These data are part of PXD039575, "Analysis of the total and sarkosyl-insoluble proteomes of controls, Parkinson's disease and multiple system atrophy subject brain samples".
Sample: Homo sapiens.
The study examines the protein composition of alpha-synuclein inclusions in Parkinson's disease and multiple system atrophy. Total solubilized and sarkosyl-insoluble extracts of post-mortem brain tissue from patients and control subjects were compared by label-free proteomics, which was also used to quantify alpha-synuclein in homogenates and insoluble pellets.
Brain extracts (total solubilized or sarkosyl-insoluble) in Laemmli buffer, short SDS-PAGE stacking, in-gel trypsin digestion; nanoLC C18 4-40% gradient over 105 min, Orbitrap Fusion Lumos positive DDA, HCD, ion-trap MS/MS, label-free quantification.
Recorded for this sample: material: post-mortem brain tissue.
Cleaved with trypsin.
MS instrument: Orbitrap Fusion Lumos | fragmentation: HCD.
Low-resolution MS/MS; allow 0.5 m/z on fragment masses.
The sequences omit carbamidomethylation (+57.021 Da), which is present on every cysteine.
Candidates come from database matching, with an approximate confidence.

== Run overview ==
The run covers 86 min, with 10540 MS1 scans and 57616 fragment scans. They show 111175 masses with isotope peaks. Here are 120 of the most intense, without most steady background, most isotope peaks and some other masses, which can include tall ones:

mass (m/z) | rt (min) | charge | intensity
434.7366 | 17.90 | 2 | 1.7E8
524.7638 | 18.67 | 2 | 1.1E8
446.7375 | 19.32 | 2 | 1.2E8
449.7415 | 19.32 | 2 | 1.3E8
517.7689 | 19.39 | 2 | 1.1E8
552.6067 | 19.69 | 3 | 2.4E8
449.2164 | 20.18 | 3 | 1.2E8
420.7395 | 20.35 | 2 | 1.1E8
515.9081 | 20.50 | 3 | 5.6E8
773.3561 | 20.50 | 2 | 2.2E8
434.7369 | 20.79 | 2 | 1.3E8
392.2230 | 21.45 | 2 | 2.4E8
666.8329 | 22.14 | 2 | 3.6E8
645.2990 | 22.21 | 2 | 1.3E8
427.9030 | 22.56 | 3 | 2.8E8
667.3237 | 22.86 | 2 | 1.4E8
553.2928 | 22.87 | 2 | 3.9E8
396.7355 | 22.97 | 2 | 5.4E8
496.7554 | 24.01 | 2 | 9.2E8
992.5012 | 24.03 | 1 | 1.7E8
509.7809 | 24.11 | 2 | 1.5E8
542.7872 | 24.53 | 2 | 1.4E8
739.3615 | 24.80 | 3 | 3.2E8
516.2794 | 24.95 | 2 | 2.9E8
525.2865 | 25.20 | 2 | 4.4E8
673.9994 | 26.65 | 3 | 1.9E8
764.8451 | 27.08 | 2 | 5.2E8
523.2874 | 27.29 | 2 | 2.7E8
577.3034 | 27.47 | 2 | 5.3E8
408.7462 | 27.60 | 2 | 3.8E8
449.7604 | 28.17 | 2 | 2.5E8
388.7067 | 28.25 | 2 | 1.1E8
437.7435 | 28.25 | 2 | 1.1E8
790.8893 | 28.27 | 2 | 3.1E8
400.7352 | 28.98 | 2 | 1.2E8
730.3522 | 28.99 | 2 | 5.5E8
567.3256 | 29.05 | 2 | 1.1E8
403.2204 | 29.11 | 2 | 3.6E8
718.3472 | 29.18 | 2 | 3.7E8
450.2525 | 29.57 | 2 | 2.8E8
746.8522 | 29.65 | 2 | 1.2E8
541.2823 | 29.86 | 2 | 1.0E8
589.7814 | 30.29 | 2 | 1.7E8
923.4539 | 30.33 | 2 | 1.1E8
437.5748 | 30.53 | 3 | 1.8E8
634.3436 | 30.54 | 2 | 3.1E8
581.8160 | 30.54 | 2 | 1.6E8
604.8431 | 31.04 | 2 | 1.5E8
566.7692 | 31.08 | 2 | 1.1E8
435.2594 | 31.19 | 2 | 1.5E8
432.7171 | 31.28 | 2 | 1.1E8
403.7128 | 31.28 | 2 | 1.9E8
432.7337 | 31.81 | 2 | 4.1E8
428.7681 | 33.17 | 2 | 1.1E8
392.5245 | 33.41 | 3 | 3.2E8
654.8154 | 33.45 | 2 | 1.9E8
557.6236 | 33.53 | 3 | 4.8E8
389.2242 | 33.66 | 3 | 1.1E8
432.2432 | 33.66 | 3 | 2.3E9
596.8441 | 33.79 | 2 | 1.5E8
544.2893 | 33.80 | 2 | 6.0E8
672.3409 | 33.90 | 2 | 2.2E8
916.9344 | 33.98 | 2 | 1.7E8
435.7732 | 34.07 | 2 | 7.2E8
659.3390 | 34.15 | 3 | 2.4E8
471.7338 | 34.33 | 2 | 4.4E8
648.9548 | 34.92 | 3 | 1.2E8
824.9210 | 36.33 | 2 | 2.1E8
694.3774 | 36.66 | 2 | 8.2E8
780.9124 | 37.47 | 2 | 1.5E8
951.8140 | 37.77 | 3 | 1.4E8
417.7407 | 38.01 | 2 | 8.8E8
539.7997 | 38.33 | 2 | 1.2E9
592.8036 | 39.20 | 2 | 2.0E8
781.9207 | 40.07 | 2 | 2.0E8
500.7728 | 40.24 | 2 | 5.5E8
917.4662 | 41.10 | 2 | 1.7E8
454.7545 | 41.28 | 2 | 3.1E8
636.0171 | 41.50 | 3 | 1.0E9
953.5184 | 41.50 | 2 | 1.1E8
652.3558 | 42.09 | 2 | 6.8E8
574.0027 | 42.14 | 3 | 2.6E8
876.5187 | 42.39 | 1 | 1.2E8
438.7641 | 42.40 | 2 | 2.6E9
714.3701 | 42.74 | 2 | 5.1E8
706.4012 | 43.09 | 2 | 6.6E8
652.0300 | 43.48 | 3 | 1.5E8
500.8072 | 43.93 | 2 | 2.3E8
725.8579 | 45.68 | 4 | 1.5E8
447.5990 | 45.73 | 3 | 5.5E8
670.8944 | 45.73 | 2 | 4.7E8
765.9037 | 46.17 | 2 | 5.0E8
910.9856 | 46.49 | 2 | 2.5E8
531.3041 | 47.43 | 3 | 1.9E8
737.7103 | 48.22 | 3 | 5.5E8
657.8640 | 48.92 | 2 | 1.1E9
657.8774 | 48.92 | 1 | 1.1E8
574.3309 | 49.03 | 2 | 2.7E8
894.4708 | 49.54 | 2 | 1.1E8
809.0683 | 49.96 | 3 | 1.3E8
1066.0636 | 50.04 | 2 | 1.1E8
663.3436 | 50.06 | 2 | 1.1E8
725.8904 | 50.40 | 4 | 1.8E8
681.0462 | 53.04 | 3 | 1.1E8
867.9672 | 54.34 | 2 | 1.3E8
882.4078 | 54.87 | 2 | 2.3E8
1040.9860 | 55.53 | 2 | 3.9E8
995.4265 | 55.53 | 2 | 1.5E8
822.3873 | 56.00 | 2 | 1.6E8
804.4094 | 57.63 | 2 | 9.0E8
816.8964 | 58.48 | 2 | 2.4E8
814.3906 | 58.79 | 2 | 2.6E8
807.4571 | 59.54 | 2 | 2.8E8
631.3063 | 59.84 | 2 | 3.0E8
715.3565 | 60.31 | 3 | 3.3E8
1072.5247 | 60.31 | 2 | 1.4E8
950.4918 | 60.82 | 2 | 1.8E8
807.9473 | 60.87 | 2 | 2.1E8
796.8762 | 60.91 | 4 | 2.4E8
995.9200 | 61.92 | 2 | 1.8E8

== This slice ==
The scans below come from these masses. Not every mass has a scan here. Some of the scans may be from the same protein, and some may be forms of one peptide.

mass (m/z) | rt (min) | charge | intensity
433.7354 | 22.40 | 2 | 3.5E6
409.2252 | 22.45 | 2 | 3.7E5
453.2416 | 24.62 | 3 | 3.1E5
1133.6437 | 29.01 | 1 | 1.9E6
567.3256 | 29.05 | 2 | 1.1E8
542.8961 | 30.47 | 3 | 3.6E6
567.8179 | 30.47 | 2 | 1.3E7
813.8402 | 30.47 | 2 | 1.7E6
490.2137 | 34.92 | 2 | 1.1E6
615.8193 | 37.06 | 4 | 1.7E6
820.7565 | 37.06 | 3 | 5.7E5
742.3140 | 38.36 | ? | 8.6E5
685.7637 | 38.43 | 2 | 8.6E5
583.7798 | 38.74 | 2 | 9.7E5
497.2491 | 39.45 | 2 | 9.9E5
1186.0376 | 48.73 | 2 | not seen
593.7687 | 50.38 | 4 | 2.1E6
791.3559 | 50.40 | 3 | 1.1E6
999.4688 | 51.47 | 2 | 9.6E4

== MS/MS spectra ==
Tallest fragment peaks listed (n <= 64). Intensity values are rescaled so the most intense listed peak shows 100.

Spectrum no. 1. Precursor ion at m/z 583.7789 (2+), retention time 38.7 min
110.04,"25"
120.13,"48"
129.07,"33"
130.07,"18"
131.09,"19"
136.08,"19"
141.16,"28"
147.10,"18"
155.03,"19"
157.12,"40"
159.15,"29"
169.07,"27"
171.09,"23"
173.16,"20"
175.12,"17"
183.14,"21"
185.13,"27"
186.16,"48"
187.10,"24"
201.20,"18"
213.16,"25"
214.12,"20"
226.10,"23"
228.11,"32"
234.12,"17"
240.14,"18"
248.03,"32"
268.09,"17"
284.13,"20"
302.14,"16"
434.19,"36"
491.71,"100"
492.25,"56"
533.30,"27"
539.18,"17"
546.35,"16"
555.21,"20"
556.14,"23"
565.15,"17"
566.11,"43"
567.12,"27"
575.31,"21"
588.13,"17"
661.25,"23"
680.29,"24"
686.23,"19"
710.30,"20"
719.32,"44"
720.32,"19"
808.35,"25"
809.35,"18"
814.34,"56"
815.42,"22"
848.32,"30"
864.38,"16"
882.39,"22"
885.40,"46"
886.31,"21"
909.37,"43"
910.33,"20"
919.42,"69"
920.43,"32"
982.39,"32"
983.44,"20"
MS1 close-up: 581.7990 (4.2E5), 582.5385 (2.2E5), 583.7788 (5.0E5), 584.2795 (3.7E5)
Possible peptides:
* SCAEWVSLSK	90%
Peak identities: y1-H2O 129.07, y1 147.10, immonium W 159.15, y2 234.12, b2 248.03, y4 434.19, y5 533.30, y6 719.32, y6 isotope 720.32, y7 848.32, y8 919.42, y8 isotope 920.43

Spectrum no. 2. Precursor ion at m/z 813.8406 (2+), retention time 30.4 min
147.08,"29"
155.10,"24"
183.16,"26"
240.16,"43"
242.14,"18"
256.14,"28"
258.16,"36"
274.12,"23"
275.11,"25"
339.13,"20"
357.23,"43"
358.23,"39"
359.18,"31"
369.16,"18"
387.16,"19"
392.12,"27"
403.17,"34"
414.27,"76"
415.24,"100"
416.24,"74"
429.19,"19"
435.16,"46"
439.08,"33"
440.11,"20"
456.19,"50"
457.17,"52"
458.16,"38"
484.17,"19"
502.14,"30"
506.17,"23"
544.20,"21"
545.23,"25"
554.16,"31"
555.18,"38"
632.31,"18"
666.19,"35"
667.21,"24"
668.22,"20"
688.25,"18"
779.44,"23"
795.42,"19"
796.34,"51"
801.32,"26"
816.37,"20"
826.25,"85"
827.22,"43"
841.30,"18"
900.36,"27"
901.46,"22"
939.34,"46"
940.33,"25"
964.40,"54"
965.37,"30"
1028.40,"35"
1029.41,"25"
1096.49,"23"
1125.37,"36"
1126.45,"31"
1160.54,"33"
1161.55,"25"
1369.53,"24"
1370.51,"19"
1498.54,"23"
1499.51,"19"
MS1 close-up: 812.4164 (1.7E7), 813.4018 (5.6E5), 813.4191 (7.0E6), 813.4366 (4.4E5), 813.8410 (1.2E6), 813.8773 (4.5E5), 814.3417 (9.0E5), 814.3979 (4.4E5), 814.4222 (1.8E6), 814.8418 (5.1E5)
Possible peptides:
* KEEDWICCACQK	99%
Peak identities: y1 147.08, b2-H2O 240.16, b2 258.16, y2 275.11, b3-H2O 369.16, b3 387.16, y3 435.16, b4-H2O 484.17, b4 502.14, y4 506.17, y5 666.19, b5 688.25, b6 801.32, y6 826.25, y6 isotope 827.22, y7 939.34, y7 isotope 940.33, y8 1125.37, y8 isotope 1126.45, y10 1369.53, y10 isotope 1370.51, y11 1498.54, y11 isotope 1499.51

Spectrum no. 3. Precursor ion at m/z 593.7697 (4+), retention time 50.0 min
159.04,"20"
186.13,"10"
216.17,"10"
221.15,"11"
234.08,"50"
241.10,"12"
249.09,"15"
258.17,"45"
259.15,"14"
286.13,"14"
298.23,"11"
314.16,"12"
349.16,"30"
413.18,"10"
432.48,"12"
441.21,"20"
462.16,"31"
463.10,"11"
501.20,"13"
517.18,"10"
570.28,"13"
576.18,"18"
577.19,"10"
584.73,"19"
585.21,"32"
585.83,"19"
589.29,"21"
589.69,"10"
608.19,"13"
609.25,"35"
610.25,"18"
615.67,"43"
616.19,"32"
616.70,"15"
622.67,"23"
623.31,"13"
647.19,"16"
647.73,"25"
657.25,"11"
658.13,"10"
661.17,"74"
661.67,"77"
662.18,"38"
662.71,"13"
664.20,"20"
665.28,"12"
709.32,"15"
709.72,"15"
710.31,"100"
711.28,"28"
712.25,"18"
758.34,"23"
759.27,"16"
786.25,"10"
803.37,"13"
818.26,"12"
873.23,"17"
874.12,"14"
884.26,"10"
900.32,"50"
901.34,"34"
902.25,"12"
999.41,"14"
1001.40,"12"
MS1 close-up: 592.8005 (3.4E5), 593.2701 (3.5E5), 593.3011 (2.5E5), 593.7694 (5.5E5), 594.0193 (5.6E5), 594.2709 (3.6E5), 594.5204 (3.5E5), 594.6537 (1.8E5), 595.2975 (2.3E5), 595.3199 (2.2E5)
Possible peptides:
* YSEHFSIHCCPPFTFLN(+0.98)SK	98%
Peak identities: y2 234.08, y3 349.16, y4 462.16, y4 isotope 463.10, b8 2+ 501.20, b4 517.18, prec-H2O 4+ 589.29, y5 609.25, y5 isotope 610.25, b10 2+ 661.67, b5 664.20, b11 2+ 709.72, y6 710.31, y6 isotope 711.28, b12 2+ 758.34, b8 1001.40

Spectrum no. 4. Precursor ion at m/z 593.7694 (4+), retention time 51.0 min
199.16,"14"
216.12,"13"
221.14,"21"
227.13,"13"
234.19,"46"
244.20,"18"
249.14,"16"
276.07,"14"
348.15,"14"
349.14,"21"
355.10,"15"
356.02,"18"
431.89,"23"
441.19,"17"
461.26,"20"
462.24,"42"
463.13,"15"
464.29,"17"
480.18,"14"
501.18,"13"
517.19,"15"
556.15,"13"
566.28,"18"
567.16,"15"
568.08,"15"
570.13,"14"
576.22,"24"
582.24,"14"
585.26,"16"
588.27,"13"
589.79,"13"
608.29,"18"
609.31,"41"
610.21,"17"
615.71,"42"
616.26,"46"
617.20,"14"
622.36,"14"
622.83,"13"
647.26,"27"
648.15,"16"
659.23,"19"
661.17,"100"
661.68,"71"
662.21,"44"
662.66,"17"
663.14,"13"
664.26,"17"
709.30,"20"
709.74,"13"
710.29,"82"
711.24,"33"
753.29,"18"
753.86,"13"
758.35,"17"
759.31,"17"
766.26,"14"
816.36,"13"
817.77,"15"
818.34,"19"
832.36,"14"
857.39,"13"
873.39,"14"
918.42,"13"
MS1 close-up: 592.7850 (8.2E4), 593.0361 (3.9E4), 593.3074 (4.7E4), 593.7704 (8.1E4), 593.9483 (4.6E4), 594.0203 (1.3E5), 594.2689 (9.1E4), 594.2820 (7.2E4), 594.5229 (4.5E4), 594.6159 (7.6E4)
Same precursor as scan 3. Recurring here: that scan's b8 2+, b11 2+, b12 2+, y2, y3, y4, y5 and y6.
Possible peptides:
* YSEHFSIHCCPPFTFLN(+0.98)SK	95%
Peak identities: y2-H2O 216.12, y2 234.19, y3 349.14, y4 462.24, y4 isotope 463.13, b8 2+ 501.18, b4 517.19, y5 609.31, y5 isotope 610.21, b10 2+ 661.17, b5 664.26, b11 2+ 709.74, y6 710.29, y6 isotope 711.24, b12 2+ 758.35, y7 857.39

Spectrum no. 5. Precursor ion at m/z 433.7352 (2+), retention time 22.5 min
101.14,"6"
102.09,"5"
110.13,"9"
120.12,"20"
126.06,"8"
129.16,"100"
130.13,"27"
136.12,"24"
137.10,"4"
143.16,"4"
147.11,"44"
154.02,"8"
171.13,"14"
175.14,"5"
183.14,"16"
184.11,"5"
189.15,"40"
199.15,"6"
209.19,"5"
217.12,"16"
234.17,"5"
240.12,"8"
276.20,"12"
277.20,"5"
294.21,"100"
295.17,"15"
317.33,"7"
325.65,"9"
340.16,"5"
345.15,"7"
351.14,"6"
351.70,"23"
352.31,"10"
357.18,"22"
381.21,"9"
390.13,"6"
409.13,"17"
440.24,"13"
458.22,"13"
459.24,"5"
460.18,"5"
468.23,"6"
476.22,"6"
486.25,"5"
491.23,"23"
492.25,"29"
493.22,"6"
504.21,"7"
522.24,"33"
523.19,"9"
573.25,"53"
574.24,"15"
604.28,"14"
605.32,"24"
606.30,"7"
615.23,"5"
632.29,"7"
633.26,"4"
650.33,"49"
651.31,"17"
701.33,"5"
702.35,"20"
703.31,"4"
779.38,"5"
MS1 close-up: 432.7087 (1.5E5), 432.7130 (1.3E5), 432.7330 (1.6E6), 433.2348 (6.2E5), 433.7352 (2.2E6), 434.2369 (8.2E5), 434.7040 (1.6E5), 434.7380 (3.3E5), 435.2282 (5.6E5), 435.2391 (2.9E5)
Possible peptides:
* SEKLDFK	90%
Peak identities: immonium F 120.12, y1-H2O 129.16, y1 147.11, a2 189.15, b2-H2O 199.15, b2 217.12, y2-H2O 276.20, y2 294.21, y5 2+ 325.65, b3 345.15, y3 409.13, b4-H2O 440.24, b4 458.22, b4 isotope 459.24, y4-H2O 504.21, y4 522.24, y4 isotope 523.19, b5 573.25, b5 isotope 574.24, y5-H2O 632.29, y5 650.33, y5 isotope 651.31, b6-H2O 702.35, y6 779.38

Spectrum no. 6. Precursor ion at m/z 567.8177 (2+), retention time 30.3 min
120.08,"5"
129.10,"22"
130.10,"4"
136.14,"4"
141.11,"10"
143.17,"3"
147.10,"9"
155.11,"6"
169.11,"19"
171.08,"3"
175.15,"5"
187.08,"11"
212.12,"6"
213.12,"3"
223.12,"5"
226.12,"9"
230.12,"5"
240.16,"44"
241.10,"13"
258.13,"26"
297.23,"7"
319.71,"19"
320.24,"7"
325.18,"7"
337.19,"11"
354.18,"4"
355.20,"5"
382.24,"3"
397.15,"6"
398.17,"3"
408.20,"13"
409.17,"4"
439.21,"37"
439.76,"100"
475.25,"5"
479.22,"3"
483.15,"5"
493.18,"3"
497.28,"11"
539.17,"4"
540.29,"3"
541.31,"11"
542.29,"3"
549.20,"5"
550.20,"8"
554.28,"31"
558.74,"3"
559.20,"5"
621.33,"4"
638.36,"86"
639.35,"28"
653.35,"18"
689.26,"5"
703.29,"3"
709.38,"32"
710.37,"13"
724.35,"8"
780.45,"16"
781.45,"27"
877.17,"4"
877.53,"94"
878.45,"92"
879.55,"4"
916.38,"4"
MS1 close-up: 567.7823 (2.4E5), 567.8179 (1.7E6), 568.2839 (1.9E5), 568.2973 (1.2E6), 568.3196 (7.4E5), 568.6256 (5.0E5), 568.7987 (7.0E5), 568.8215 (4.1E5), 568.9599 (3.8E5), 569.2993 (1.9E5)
Possible peptides:
* Q(+0.98)QPAAPPAVVR	70%
* QQ(+0.98)PAAPPAVVR	30%
The site of the modification is ambiguous.
Peak identities for the leading candidate: y1 175.15, a2 230.12, b2-H2O 240.16, b2 258.13, y6 2+ 319.71, b3-H2O 337.19, b4-H2O 408.20, y9 2+ 439.76, b5-H2O 479.22, b5 497.28, y5 541.31, y5 isotope 542.29, y6-NH3 621.33, y6 638.36, y6 isotope 639.35, y7 709.38, y7 isotope 710.37, y8 780.45, y9 877.53

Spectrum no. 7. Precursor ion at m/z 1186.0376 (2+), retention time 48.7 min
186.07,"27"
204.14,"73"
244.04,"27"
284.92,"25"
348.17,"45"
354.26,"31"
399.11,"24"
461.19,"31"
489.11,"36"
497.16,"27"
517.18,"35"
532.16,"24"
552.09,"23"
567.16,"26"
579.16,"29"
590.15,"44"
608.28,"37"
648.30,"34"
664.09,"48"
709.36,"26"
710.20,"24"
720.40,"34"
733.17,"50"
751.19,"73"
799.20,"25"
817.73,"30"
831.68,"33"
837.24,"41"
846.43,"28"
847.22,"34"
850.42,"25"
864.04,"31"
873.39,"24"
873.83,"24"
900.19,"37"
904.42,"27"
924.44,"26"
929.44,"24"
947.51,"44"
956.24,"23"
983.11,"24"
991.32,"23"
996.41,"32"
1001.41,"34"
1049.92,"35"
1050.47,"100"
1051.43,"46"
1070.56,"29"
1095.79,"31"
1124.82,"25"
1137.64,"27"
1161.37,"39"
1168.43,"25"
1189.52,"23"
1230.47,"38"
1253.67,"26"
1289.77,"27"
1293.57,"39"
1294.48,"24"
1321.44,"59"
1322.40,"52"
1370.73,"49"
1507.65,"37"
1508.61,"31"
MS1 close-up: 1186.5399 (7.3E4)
Against scan 3, the neutral mass is about 0.99 Da lighter. Recurring here: that scan's b4, b5 and b8.
Possible peptides:
* YSEHFSIHCCPPFTFLNSK	99%
Peak identities: y3 348.17, y4 461.19, a4 489.11, b4 517.18, y5 608.28, b5 664.09, y6 709.36, b6-H2O 733.17, b6 751.19, b7-H2O 846.43, y16 2+ 996.41, b8 1001.41, y9 1050.47, y9 isotope 1051.43, b9 1161.37, b10 1321.44, b10 isotope 1322.40, y11 1370.73, y12 1507.65, y12 isotope 1508.61

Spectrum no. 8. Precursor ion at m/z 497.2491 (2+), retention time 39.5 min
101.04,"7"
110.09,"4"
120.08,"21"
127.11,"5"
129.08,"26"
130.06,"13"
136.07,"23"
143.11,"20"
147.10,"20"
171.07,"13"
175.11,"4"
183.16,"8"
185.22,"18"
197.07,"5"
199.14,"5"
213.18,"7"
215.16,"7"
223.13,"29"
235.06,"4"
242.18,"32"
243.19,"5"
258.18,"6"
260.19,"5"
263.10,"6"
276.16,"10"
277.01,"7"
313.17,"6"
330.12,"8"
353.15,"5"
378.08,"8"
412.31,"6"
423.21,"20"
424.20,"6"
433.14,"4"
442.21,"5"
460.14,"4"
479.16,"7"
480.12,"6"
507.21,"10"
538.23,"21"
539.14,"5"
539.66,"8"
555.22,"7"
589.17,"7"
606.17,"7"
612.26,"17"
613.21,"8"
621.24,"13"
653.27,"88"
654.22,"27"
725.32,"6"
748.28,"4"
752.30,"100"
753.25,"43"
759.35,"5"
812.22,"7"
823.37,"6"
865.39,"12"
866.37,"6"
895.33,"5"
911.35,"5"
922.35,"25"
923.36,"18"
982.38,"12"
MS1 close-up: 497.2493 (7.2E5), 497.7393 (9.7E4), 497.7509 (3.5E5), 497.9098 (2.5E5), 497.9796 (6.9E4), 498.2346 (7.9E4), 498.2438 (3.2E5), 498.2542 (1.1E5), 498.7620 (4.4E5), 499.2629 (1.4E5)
Possible peptides:
* AGLVDDFEK	99%
Peak identities: a2 101.04, immonium F 120.08, b2 129.08, y1 147.10, b3 242.18, y2-H2O 258.18, y2 276.16, a4 313.17, y3 423.21, y3 isotope 424.20, y4 538.23, y4 isotope 539.14, y5 653.27, y5 isotope 654.22, y6 752.30, y6 isotope 753.25, y7 865.39, y7 isotope 866.37, y8 922.35, y8 isotope 923.36

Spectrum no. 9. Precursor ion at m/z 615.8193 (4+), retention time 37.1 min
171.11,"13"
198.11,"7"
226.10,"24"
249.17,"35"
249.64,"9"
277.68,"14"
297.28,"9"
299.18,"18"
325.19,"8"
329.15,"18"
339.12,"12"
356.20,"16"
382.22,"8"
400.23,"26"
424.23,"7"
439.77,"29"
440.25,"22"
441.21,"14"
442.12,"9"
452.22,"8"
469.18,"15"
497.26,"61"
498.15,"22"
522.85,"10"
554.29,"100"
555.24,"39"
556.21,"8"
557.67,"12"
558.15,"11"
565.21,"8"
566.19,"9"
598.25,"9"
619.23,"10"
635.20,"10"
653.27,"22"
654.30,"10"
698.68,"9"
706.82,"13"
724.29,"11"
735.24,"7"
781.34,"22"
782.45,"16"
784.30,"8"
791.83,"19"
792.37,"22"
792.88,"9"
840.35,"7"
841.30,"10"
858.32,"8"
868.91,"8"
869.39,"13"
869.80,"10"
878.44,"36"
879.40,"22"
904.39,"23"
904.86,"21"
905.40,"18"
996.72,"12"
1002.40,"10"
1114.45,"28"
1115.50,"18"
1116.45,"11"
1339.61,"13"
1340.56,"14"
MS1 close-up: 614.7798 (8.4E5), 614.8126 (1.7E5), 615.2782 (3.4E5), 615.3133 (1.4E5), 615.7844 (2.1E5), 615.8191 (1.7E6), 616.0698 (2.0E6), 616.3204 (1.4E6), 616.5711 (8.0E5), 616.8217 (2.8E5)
Possible peptides:
* GLQGLPGIAGHHGDQGAPGSVGPAGPR	99%
Peak identities: b2 171.11, y5 2+ 249.17, y6 2+ 277.68, b3 299.18, y3 329.15, b4-NH3 339.12, b4 356.20, y4-H2O 382.22, y4 400.23, b5-NH3 452.22, b5 469.18, y5 497.26, y5 isotope 498.15, y6 554.29, y6 isotope 555.24, b6 566.19, b13 2+ 598.25, y7 653.27, y7 isotope 654.30, b17 2+ 784.30, b20 2+ 904.39, y22 2+ 996.72

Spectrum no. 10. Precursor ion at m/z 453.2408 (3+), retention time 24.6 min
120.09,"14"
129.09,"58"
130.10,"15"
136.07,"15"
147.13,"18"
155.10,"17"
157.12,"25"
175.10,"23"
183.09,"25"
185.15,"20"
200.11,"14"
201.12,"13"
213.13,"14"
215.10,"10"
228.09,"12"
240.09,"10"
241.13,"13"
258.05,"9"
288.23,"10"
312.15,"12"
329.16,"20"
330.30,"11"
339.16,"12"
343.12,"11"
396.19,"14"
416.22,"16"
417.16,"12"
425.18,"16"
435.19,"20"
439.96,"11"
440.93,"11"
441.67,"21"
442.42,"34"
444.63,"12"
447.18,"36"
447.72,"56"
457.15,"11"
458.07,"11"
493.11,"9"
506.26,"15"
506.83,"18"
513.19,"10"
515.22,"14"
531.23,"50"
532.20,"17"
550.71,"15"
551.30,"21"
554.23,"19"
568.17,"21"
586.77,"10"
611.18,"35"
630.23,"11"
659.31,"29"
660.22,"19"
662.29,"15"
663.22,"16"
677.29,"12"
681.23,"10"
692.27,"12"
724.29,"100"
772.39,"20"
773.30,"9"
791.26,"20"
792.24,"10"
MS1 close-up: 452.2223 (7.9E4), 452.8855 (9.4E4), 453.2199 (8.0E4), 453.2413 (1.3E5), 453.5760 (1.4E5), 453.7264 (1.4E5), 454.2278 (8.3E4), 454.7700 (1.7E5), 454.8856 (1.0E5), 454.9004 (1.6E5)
Possible peptides:
* QEAEQLKN(+0.98)QIR	75%
* QEAEQLKNQ(+0.98)IR	20%
The site of the modification is ambiguous.
Peak identities for the leading candidate: y1 175.10, b2-H2O 240.09, b2 258.05, y2 288.23, b3 329.16, y3 416.22, prec-H2O 3+ 447.18, y4-H2O 513.19, y8 2+ 515.22, y4 531.23, y4 isotope 532.20, y9 2+ 550.71, b5-H2O 568.17, y5 659.31, b6-H2O 681.23, y6 772.39, y6 isotope 773.30

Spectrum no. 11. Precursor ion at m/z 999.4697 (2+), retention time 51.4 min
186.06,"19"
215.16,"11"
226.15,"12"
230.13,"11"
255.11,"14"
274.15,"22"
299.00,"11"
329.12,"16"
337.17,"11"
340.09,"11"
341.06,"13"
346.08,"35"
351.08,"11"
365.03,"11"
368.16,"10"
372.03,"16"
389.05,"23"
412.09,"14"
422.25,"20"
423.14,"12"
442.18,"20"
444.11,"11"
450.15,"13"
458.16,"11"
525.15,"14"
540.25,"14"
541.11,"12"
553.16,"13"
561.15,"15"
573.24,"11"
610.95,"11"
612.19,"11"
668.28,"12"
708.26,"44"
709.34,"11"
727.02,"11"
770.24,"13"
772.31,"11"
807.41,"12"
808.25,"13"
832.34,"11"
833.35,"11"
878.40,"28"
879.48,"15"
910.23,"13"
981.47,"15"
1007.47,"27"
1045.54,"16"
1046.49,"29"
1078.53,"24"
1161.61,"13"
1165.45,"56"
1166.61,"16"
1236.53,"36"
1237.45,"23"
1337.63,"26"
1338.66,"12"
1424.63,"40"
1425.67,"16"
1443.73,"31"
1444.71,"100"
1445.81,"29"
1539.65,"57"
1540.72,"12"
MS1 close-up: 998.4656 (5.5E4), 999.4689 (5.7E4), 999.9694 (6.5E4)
Possible peptides:
* ANCIDSTASAEAVFASEVR	99%
Peak identities: b2 186.06, y2 274.15, b3-NH3 329.12, b3 346.08, b4-NH3 442.18, y5 561.15, y6 708.26, y6 isotope 709.34, y15 2+ 770.24, y7 807.41, y8 878.40, y8 isotope 879.48, y9 1007.47, y10 1078.53, y11 1165.45, y11 isotope 1166.61, y12 1236.53, y12 isotope 1237.45, y13 1337.63, y13 isotope 1338.66, y14 1424.63, y14 isotope 1425.67, y15 1539.65, y15 isotope 1540.72

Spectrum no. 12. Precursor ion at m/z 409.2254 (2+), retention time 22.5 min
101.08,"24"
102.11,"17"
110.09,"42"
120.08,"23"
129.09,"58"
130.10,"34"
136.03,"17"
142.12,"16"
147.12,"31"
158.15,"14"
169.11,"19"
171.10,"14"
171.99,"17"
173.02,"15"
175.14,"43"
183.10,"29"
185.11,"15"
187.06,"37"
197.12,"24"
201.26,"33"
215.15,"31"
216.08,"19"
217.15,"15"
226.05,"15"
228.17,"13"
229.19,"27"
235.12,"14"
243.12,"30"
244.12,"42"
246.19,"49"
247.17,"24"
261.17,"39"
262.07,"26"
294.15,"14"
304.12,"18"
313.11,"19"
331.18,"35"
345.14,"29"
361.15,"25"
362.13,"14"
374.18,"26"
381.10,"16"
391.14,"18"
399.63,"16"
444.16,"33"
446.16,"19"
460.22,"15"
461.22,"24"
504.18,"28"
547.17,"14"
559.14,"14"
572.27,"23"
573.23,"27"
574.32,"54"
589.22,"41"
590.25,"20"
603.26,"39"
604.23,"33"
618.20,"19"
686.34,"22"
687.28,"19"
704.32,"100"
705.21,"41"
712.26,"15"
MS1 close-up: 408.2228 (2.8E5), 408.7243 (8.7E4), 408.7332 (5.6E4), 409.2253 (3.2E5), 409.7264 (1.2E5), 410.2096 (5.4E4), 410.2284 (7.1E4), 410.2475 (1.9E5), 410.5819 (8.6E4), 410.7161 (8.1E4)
Possible peptides:
* EGGLNTVK	70%
* ENISQVK	10%
Different peptides fit this precursor.
Peak identities for the leading candidate: y1-H2O 129.09, y1 147.12, b2-H2O 169.11, b2 187.06, b3-H2O 226.05, y2-H2O 228.17, y2-NH3 229.19, b3 244.12, y2 246.19, y4 461.22, b6 572.27, y5 574.32

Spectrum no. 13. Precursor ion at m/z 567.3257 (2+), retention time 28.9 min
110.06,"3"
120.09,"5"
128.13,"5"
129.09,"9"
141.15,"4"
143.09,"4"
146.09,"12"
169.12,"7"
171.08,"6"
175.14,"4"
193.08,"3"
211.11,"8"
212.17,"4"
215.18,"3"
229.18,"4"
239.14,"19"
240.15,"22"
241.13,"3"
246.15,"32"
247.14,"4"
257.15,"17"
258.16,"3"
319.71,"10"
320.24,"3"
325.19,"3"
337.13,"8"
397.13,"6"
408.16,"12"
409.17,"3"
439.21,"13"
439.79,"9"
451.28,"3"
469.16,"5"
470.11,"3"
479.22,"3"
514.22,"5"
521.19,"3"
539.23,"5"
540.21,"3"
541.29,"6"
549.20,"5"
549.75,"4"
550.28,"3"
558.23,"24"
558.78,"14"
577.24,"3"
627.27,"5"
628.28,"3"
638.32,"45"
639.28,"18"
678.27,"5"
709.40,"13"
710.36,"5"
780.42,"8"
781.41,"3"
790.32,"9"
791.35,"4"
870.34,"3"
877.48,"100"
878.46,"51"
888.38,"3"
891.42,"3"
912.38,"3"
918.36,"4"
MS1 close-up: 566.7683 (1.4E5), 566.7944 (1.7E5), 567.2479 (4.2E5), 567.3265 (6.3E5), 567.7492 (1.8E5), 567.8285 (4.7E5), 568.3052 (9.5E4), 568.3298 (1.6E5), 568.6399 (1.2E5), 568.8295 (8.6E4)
Possible peptides:
* QQPAAPPAVVR	99%
Peak identities: y1 175.14, a2 229.18, b2-H2O 239.14, b2-NH3 240.15, b2 or y2-NH3 257.15, y6 2+ 319.71, b3-NH3 337.13, a4 397.13, b4-NH3 408.16, b4-NH3 isotope 409.17, y9 2+ 439.21, b5-NH3 479.22, y5 541.29, prec-H2O 2+ 558.23, y6 638.32, y6 isotope 639.28, y7 709.40, y7 isotope 710.36, y8 780.42, y8 isotope 781.41, y9 877.48, y9 isotope 878.46

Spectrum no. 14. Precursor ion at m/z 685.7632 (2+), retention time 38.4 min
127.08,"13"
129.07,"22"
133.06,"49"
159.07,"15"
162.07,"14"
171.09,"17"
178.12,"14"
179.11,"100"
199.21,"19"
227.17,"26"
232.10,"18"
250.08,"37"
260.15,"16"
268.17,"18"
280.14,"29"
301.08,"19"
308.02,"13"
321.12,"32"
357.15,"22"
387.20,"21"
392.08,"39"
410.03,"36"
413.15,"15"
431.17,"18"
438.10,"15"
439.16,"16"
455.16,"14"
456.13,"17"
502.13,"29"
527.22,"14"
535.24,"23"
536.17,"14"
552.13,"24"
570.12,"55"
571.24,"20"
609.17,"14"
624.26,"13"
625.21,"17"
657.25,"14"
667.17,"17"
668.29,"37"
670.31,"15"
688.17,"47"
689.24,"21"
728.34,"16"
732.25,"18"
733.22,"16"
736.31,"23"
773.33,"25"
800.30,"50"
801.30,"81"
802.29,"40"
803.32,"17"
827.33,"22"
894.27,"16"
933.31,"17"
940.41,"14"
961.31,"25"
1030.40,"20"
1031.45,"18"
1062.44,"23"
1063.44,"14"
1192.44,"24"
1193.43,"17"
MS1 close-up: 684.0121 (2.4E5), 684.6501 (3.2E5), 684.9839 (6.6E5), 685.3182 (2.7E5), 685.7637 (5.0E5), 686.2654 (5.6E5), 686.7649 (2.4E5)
Against scan 2, the neutral mass is about 256.15 Da lighter. The peaks in common include that scan's b3, b4, b5 and b6. Shifted by that mass: that scan's y3 to 179.11 (y1 here), y4 to 250.08 (y2 here), y5 to 410.03 (y3 here), y6 to 570.12 (y4 here).
Possible peptides:
* KEEDWICCAC	99%
Peak identities: immonium W 159.07, y1 179.11, y2-H2O 232.10, y2 250.08, b3 387.20, y3-H2O 392.08, y3 410.03, b4 502.13, y4-H2O or b8-H2O 2+ 552.13, y4 570.12, y4 isotope 571.24, b5-H2O 670.31, b5 688.17, b5 isotope 689.24, a6 773.33, b6 801.30, b6 isotope 802.29, a7 933.31, b7 961.31, b9 1192.44, b9 isotope 1193.43

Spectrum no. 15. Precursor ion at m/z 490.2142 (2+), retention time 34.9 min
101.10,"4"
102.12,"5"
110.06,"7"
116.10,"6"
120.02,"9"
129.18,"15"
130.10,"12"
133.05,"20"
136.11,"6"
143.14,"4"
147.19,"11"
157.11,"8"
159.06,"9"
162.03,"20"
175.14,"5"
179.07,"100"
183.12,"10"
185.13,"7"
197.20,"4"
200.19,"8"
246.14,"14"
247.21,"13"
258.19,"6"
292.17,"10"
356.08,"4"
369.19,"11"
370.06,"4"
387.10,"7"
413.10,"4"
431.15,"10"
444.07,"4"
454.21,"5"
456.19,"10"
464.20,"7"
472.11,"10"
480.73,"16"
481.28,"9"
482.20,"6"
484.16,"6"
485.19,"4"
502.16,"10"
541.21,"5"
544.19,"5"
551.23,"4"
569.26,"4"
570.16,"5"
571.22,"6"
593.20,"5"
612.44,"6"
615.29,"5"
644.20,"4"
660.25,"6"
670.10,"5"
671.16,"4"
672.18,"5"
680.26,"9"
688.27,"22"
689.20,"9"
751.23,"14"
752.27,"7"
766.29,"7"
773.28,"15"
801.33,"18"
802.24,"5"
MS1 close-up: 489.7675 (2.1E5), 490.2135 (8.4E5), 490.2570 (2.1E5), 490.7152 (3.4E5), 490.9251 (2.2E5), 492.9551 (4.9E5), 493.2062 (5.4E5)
Relative to scan 14, this peptide measures about 391.10 Da lighter. The peaks in common include scan 14's b3, b4, b5, b6 and y1.
Possible peptides:
* KEEDWIC	98%
Peak identities: a1 101.10, immonium W 159.06, y1-NH3 162.03, y1 179.07, b2 258.19, y2 292.17, b3-H2O 369.19, b3 387.10, prec-H2O 2+ 481.28, b4-H2O 484.16, b4 502.16, y4 593.20, a5 660.25, b5 688.27, b5 isotope 689.20, b6 801.33, b6 isotope 802.24

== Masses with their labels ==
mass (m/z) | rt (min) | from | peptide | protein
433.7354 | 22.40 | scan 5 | SEKLDFK | -
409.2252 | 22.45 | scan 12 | EGGLNTVK (uncertain) | -
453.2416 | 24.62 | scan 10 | QEAEQLKN(+0.98)QIR (site uncertain) | GNB1
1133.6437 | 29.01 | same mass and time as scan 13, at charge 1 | QQPAAPPAVVR | MOBP
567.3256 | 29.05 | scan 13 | QQPAAPPAVVR | MOBP
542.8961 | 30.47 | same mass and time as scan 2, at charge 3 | KEEDWICCACQK | MOBP
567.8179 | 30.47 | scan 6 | Q(+0.98)QPAAPPAVVR (site uncertain) | MOBP
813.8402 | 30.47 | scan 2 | KEEDWICCACQK | MOBP
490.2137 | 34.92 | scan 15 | KEEDWIC | MOBP
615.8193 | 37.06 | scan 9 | GLQGLPGIAGHHGDQGAPGSVGPAGPR | COL1A2
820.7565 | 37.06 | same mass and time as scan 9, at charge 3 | GLQGLPGIAGHHGDQGAPGSVGPAGPR | COL1A2
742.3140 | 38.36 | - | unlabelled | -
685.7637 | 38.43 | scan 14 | KEEDWICCAC | MOBP
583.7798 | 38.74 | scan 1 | SCAEWVSLSK | ATP5PD
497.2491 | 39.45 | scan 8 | AGLVDDFEK | ATP5PD
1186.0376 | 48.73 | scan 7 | YSEHFSIHCCPPFTFLNSK | MOBP
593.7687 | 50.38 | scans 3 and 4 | YSEHFSIHCCPPFTFLN(+0.98)SK | MOBP
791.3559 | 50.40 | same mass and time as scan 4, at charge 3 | YSEHFSIHCCPPFTFLN(+0.98)SK | MOBP
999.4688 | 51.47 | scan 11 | ANCIDSTASAEAVFASEVR | FBLL1

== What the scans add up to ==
- Scans 1 and 8: 2 peptides of ATP synthase peripheral stalk subunit d, mitochondrial (ATP5PD, O75947). These scans cover residues 64-72 and 100-109 of its 161 residues.
- Scans 2, 3, 4, 6, 7, 13, 14 and 15: 5 peptides of Myelin-associated oligodendrocyte basic protein (MOBP, Q13875). These scans cover residues 18-36, 56-67 and 82-92 of its 183 residues.